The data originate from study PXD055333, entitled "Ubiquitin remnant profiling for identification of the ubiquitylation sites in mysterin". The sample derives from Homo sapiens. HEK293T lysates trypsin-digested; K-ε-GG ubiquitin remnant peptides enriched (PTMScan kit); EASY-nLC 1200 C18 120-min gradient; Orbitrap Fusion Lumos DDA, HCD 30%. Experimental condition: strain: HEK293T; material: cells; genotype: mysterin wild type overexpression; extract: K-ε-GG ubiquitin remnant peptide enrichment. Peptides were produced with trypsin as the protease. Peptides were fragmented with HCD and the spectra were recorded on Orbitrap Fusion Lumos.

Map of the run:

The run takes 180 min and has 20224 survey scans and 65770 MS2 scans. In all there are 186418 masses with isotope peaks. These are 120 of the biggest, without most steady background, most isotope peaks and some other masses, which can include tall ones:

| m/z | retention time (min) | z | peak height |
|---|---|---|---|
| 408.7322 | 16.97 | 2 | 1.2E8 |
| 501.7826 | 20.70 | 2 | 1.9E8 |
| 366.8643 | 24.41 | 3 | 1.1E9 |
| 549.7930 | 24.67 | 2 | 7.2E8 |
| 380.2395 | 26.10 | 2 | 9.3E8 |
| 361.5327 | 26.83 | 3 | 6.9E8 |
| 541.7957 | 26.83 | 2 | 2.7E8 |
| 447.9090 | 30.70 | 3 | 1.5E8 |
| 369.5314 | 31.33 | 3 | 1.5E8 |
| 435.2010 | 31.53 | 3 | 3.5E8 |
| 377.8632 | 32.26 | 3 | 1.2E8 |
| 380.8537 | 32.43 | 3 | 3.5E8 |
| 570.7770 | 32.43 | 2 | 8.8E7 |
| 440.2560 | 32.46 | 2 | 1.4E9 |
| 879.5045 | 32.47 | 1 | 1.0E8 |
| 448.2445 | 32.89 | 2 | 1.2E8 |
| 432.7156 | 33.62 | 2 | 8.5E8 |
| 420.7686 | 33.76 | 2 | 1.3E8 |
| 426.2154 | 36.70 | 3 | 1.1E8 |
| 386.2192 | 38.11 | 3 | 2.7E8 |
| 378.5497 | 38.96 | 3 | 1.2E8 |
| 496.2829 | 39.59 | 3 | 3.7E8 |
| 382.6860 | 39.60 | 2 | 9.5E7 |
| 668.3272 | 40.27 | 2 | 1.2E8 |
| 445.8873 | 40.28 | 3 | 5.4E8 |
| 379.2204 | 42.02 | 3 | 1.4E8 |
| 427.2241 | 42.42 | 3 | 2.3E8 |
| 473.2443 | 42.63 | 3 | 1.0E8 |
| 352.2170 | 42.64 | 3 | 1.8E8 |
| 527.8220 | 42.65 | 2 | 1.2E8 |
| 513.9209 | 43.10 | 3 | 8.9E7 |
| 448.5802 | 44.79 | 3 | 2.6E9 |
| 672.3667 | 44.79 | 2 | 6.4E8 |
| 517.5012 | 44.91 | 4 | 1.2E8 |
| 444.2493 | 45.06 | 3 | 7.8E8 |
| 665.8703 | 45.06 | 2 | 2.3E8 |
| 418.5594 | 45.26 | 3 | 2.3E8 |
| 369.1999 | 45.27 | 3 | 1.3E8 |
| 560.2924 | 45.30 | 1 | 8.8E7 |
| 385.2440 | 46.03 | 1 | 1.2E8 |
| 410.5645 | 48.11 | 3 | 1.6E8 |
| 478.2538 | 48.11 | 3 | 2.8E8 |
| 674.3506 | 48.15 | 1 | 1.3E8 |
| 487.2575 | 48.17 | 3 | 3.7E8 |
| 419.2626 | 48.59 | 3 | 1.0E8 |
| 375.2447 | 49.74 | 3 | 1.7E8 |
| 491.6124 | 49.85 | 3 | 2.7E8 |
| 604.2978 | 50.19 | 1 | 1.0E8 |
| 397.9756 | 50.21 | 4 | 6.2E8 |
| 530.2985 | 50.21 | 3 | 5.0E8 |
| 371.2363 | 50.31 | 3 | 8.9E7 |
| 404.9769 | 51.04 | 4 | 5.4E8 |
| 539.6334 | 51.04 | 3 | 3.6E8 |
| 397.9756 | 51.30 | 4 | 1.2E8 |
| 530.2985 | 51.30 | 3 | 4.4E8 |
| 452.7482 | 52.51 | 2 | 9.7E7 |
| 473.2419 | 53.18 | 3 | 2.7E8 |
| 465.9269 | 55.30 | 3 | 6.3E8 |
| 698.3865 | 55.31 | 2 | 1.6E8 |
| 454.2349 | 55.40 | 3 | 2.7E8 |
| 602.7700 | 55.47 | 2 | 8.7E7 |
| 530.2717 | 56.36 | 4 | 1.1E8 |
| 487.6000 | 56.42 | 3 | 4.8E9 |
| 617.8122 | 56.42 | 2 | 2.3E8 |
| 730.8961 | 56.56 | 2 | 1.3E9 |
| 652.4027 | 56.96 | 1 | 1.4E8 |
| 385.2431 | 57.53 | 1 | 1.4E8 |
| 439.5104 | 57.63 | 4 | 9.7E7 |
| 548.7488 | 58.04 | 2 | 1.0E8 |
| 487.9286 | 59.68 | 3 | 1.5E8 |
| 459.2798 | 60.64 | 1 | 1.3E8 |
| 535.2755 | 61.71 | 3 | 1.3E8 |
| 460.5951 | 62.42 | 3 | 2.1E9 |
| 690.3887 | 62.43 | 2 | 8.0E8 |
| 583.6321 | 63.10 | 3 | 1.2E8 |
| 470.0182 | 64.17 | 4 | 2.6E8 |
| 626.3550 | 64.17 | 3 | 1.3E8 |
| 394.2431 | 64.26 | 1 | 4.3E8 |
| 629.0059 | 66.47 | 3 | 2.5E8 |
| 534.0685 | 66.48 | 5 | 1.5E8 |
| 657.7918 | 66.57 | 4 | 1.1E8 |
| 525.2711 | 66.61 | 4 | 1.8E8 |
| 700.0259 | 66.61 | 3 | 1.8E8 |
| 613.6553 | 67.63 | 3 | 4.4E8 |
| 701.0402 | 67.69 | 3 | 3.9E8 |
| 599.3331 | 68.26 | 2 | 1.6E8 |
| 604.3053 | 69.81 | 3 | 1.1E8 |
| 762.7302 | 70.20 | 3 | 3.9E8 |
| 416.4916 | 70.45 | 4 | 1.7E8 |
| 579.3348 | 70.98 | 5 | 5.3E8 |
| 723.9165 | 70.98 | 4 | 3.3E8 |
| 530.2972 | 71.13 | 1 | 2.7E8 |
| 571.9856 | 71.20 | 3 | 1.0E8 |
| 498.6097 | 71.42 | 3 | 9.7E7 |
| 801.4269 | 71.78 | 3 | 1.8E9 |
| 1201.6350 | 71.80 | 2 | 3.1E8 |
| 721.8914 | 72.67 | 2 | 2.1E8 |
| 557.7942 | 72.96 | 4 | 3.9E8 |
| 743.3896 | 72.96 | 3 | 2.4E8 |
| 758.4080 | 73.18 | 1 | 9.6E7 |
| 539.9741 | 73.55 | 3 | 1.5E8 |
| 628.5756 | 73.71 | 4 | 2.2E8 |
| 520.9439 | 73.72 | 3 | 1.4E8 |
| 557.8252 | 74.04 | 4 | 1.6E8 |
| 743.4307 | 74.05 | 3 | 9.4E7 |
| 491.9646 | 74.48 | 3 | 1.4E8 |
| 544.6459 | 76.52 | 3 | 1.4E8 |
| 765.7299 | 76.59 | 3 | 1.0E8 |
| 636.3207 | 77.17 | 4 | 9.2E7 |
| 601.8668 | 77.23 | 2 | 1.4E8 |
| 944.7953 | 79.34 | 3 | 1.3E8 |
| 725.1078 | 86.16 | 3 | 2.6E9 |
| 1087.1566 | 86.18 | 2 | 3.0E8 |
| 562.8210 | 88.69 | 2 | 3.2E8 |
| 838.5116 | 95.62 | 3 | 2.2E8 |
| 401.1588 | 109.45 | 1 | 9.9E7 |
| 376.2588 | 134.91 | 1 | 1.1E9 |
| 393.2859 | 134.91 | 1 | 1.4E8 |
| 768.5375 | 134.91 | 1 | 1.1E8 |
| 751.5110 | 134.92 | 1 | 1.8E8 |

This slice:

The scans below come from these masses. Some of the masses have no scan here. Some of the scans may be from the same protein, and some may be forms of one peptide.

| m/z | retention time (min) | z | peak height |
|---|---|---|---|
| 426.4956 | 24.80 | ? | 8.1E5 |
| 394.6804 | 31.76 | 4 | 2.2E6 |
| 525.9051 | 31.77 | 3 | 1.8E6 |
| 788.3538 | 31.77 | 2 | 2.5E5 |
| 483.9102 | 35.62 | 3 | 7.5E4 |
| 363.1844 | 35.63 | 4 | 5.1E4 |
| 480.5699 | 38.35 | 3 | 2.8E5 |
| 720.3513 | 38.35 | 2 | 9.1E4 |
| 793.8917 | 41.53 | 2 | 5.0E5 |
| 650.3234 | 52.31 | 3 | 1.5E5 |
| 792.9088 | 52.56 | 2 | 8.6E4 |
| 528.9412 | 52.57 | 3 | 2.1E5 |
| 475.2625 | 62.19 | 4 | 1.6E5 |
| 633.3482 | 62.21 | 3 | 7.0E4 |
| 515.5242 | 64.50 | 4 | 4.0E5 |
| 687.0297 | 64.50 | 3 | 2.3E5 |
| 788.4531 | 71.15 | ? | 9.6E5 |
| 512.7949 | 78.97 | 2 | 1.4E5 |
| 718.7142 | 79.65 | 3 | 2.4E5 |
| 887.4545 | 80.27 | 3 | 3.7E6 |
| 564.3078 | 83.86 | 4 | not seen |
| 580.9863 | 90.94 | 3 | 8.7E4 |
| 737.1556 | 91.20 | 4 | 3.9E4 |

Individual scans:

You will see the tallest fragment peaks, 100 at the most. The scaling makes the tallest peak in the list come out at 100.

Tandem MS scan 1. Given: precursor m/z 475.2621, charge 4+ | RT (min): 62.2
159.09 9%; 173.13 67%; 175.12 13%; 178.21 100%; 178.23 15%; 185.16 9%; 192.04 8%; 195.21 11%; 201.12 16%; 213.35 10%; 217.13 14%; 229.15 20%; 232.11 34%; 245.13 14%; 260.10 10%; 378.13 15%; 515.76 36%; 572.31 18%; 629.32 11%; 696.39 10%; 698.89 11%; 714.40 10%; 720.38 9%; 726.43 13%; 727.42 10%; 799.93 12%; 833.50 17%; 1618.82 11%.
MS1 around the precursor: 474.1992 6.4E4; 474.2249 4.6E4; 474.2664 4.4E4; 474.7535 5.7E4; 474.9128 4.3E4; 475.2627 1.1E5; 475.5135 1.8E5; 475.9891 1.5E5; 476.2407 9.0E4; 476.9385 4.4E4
Assignments: 175.12 is y1; 726.43 is y6; 515.76 is y9(2+); 572.31 is y10(2+); 629.32 is y11(2+); 799.93 is y13(2+); 201.12 is b2; 173.13 is a2
Match: SLVK[GG]VNLSGC[Carbamidomethyl]HLTSLR
Confidence in the match: highly likely

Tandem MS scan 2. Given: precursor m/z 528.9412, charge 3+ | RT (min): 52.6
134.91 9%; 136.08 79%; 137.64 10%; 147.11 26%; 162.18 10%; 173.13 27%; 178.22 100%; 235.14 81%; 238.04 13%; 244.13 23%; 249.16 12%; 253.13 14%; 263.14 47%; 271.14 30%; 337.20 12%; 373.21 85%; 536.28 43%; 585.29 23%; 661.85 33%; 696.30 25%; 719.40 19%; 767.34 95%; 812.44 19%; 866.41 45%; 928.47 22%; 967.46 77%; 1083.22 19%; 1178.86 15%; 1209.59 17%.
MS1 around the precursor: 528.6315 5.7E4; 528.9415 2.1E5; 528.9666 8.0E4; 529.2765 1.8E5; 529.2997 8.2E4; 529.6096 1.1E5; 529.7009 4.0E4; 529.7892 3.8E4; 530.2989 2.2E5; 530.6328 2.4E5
Assignments: 147.11 is y1; 373.21 is y3; 536.28 is y4; 696.30 is y5; 767.34 is y6; 866.41 is y7; 967.46 is y8; 1209.59 is y9; 661.85 is y10(2+); 263.14 is b2; 719.40 is b5; 235.14 is a2; 136.08 is Imm-Y
Match: VYIK[GG]TVAC[Carbamidomethyl]YPEK
Confidence in the match: almost certain

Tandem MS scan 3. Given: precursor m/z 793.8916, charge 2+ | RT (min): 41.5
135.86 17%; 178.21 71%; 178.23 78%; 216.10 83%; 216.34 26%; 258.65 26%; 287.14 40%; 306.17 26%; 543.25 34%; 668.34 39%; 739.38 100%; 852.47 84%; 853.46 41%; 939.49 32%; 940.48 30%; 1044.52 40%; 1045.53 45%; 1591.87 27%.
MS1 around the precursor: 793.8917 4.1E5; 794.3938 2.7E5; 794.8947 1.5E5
Assignments: 306.17 is y3; 1044.52 is y9; 216.10 is b2; 287.14 is b3; 543.25 is b5; 668.34 is internal PQK[GG]EA; 739.38 is internal PQK[GG]EAA; 1045.53 is y9 13C
Match: SQAQQPQK[GG]EAALSS
Confidence in the match: highly likely

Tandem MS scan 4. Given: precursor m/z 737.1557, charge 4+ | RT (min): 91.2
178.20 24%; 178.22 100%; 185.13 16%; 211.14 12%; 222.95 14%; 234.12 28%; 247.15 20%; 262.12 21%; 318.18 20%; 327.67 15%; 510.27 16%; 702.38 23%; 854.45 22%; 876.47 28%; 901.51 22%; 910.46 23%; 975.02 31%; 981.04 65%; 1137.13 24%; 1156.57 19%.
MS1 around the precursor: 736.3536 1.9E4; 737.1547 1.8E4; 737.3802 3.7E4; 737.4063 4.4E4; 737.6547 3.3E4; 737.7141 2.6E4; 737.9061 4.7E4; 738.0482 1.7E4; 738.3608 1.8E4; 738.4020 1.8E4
Assignments: 901.51 is y6; 981.04 is y15(2+); 247.15 is b2; 318.18 is b3; 854.45 is b8-18
Match: VFAIQDPTLPLTSYKQELEELK[GG]IR
Confidence in the match: about even

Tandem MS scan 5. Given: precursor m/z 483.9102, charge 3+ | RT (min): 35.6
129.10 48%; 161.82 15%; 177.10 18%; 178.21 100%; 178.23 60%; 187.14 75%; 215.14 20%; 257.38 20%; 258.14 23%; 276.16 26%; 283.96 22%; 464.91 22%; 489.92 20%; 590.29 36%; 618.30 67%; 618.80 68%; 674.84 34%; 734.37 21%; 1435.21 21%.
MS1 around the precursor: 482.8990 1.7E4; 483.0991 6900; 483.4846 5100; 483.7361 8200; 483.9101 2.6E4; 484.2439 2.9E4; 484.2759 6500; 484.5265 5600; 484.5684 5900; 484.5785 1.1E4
Assignments: 276.16 is y2; 590.29 is y4; 618.30 is y8(2+); 674.84 is y9(2+); 215.14 is b2; 129.10 is y1-18; 258.14 is y2-18; 187.14 is a2; 618.80 is y8(2+) 13C
Match: TIK[GG]DC[Carbamidomethyl]KWQEK
Confidence in the match: highly likely

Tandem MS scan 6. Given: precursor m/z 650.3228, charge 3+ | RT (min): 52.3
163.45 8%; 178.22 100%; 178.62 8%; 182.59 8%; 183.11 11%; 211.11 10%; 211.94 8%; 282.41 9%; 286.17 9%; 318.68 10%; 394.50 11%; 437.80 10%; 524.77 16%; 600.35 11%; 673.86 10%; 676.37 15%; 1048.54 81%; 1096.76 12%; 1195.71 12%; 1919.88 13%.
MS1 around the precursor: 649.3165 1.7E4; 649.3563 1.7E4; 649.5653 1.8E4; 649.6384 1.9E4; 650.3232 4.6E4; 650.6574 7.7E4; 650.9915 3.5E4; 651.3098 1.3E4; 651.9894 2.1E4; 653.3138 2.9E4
Assignments: 676.37 is y5; 1048.54 is y8; 524.77 is y8(2+); 211.11 is b2-17
Match: LNSAQNC[Carbamidomethyl]LPFQK[GG]ASEK
Confidence in the match: about even
Not ruled out: LNSAQNC[Carbamidomethyl]LPFQKASEK[GG], less likely
The site of the modification is ambiguous.

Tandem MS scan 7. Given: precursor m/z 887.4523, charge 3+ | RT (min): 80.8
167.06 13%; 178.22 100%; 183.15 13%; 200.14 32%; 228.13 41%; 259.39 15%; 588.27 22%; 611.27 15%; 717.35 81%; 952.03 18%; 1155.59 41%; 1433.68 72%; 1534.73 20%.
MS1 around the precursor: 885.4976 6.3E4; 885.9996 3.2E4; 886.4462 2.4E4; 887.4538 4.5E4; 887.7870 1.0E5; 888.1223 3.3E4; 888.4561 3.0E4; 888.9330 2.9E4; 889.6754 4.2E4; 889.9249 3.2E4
Assignments: 1433.68 is y11; 717.35 is y11(2+); 1534.73 is y12; 228.13 is b2; 200.14 is a2
Match: NIVVMEEVVITPPYQVENC[Carbamidomethyl]K[GG]GK
Confidence in the match: about even
Not ruled out: NIVVMEEVVITPPYQVENC[Carbamidomethyl]KGK[GG], less likely
The site of the modification is ambiguous.

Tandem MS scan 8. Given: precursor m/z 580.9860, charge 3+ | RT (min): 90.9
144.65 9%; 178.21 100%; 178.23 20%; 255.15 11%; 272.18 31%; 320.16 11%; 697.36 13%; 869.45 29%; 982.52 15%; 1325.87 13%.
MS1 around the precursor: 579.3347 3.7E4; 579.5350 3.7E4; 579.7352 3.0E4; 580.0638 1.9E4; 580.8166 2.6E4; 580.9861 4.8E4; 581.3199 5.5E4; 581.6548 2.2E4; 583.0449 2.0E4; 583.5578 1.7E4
Assignments: 697.36 is y6; 869.45 is y8; 982.52 is y9; 272.18 is a2
Match: WIAFQILTAVDQAHK
Confidence in the match: about even

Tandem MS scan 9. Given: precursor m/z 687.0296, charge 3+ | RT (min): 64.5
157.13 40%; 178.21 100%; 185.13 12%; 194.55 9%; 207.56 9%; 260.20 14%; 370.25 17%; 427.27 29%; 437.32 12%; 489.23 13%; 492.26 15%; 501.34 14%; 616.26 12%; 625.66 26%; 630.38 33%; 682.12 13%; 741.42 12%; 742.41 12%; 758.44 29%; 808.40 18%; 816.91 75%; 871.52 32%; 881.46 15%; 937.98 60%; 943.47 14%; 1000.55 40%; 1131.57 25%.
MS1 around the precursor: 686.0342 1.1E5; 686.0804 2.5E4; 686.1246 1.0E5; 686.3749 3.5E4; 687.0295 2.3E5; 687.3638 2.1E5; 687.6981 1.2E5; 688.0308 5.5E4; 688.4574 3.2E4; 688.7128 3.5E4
Assignments: 260.20 is y2; 501.34 is y4; 630.38 is y5; 758.44 is y6; 871.52 is y7; 1000.55 is y8; 816.91 is y13(2+); 937.98 is y14(2+); 625.66 is y14(3+); 185.13 is b2; 427.27 is b3; 370.25 is y3-18; 741.42 is y6-17; 808.40 is y13-17(2+); 157.13 is a2
Match: ALK[GG]DEEKMELQEIQLK
Confidence in the match: almost certain

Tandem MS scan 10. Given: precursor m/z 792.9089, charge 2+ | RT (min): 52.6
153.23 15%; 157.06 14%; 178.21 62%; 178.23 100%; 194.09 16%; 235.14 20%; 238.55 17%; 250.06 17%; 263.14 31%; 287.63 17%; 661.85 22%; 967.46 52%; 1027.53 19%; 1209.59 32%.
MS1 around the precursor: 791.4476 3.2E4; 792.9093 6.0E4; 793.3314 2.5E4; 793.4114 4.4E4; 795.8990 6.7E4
Same neutral mass as scan 2, in a different charge state and at about the same time. Shared peaks include scan 2's b2, y8, y9 and y10(2+).
Assignments: 967.46 is y8; 1209.59 is y9; 661.85 is y10(2+); 263.14 is b2; 235.14 is a2
Match: VYIK[GG]TVAC[Carbamidomethyl]YPEK
Confidence in the match: highly likely

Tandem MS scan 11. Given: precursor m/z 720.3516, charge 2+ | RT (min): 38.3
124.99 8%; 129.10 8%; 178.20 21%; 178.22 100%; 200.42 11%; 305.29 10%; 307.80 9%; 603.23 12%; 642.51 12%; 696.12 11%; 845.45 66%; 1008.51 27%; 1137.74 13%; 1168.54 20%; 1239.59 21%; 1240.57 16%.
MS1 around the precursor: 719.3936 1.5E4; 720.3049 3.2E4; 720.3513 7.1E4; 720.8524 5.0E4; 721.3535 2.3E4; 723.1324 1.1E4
Assignments: 845.45 is y6; 1008.51 is y7; 1168.54 is y8; 1239.59 is y9
Match: TVAC[Carbamidomethyl]YPEK[GG]TTR
Confidence in the match: highly likely

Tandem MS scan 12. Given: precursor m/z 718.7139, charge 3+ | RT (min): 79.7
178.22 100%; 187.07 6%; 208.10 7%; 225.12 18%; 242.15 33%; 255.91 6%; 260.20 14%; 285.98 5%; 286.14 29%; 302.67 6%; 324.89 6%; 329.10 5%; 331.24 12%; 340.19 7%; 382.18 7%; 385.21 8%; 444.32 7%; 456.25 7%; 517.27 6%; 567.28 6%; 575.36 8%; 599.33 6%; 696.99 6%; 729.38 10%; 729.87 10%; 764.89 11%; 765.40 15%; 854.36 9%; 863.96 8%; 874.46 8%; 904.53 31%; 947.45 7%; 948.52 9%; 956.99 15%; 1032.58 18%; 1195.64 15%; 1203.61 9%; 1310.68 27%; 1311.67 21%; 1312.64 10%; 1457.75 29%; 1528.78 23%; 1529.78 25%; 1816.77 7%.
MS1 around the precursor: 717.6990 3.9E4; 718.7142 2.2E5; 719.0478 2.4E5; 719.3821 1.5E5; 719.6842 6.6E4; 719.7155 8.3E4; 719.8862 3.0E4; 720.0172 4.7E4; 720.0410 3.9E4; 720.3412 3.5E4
Assignments: 260.20 is y2; 331.24 is y3; 444.32 is y4; 575.36 is y5; 904.53 is y7; 1032.58 is y8; 1195.64 is y9; 1310.68 is y10; 1457.75 is y11; 729.38 is y11(2+); 1528.78 is y12; 764.89 is y12(2+); 863.96 is y14(2+); 956.99 is y16(2+); 242.15 is b2; 225.12 is b2-17; 187.07 is internal GE; 286.14 is internal GEV; 385.21 is internal GEVV; 729.87 is y11(2+) 13C; 1529.78 is y12 13C
Match: LQGEVVAFDYQSK[GG]MLALK
Confidence in the match: almost certain

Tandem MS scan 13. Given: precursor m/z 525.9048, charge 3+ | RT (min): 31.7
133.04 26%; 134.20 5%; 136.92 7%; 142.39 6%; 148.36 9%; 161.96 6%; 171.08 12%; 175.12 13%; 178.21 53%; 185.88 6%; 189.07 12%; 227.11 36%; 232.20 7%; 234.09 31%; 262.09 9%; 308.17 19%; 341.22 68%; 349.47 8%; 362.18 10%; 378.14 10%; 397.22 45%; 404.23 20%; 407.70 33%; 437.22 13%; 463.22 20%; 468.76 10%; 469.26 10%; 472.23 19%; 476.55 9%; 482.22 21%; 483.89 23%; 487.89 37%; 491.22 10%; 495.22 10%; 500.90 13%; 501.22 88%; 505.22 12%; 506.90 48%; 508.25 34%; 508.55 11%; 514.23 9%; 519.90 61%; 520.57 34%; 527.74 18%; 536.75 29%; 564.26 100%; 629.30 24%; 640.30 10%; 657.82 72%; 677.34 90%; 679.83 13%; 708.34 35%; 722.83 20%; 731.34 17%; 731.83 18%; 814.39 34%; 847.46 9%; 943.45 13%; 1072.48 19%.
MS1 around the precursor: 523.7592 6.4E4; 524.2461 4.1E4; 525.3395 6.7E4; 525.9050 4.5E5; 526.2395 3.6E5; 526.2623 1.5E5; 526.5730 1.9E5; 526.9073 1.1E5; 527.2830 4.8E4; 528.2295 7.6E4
Assignments: 175.12 is y1; 404.23 is y3; 564.26 is y4; 677.34 is y5; 814.39 is y6; 407.70 is y6(2+); 943.45 is y7; 472.23 is y7(2+); 1072.48 is y8; 536.75 is y8(2+); 657.82 is y9(2+); 708.34 is y10(2+); 262.09 is b2; 463.22 is y7-18(2+); 527.74 is y8-18(2+); 133.04 is a1; 234.09 is a2; 519.90 is precursor-18(3+)
Match: C[Carbamidomethyl]TK[GG]EEHLC[Carbamidomethyl]TQR
Confidence in the match: almost certain

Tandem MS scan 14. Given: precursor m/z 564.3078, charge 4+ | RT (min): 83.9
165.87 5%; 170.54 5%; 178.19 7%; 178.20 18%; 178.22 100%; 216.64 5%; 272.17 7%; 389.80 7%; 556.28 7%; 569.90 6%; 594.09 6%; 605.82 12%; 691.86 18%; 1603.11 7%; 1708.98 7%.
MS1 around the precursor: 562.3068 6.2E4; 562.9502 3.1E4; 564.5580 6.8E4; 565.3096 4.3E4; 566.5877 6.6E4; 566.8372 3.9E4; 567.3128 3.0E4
Assignments: 556.28 is y9(2+); 605.82 is y10(2+); 691.86 is y12(2+); 272.17 is a2
Match: WIAFQILTAVDQAHK[GG]SGVR
Confidence in the match: about even

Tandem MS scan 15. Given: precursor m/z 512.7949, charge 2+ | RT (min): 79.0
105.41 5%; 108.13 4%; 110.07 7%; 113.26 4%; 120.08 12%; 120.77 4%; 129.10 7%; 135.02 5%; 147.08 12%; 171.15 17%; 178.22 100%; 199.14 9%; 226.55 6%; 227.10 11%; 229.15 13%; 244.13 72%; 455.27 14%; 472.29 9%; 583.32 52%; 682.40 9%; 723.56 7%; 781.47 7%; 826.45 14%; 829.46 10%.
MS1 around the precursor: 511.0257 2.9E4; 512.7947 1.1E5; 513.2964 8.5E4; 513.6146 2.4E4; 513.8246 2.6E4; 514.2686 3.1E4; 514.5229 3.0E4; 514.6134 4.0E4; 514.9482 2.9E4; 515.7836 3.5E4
Assignments: nothing assigned
Match: none found

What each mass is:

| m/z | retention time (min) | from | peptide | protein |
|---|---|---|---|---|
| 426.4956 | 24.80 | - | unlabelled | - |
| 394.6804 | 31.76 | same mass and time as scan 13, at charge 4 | C[Carbamidomethyl]TK[GG]EEHLC[Carbamidomethyl]TQR | TPM3 |
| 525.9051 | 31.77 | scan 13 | C[Carbamidomethyl]TK[GG]EEHLC[Carbamidomethyl]TQR | TPM3 |
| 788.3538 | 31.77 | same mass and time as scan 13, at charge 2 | C[Carbamidomethyl]TK[GG]EEHLC[Carbamidomethyl]TQR | TPM3 |
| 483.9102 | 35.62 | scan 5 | TIK[GG]DC[Carbamidomethyl]KWQEK | LSM12 |
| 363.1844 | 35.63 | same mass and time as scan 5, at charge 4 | TIK[GG]DC[Carbamidomethyl]KWQEK | LSM12 |
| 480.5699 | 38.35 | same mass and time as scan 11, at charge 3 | TVAC[Carbamidomethyl]YPEK[GG]TTR | SESN2 |
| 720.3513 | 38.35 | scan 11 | TVAC[Carbamidomethyl]YPEK[GG]TTR | SESN2 |
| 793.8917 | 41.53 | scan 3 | SQAQQPQK[GG]EAALSS | LSM12 |
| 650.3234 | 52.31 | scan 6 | LNSAQNC[Carbamidomethyl]LPFQK[GG]ASEK (only a guess) | PIK3R4, if the peptide is right |
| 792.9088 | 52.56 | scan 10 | VYIK[GG]TVAC[Carbamidomethyl]YPEK | SESN2 |
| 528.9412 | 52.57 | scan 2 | VYIK[GG]TVAC[Carbamidomethyl]YPEK | SESN2 |
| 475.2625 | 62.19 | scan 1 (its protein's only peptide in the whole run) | SLVK[GG]VNLSGC[Carbamidomethyl]HLTSLR | FBXL18 (rests on one peptide) |
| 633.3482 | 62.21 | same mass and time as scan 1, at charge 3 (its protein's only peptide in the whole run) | SLVK[GG]VNLSGC[Carbamidomethyl]HLTSLR | FBXL18 (rests on one peptide) |
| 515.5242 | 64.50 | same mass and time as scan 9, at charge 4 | ALK[GG]DEEKMELQEIQLK | TPM3 (or a close relative) |
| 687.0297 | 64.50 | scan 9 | ALK[GG]DEEKMELQEIQLK | TPM3 (or a close relative) |
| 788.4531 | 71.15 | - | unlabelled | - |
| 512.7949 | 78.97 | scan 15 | unlabelled | - |
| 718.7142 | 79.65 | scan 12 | LQGEVVAFDYQSK[GG]MLALK | LSM12 |
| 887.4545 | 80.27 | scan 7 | NIVVMEEVVITPPYQVENC[Carbamidomethyl]K[GG]GK (only a guess) | LSM12, if the peptide is right |
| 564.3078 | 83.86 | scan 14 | WIAFQILTAVDQAHK[GG]SGVR (uncertain) | PIK3R4, if the peptide is right |
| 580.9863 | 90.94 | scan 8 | WIAFQILTAVDQAHK (uncertain) | PIK3R4, if the peptide is right |
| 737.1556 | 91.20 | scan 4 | VFAIQDPTLPLTSYKQELEELK[GG]IR (uncertain) | PIK3R4, if the peptide is right |

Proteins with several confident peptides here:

- Scans 2, 10 and 11: 2 peptides of Sestrin-2 (SESN2, P58004). These scans cover residues 423-437 of its 480 residues.
- Scans 3, 5 and 12: 3 peptides of Protein LSM12 (LSM12, Q3MHD2). These scans cover residues 25-42, 123-132 and 182-195 of its 195 residues. Scan 7 may belong here too.
- Scans 9 and 13: 2 peptides of Isoform 2 of Tropomyosin alpha-3 chain (TPM3, P06753-2). These scans cover residues 98-113 and 226-236 of its 248 residues. 1 of the peptides could also come from a close relative.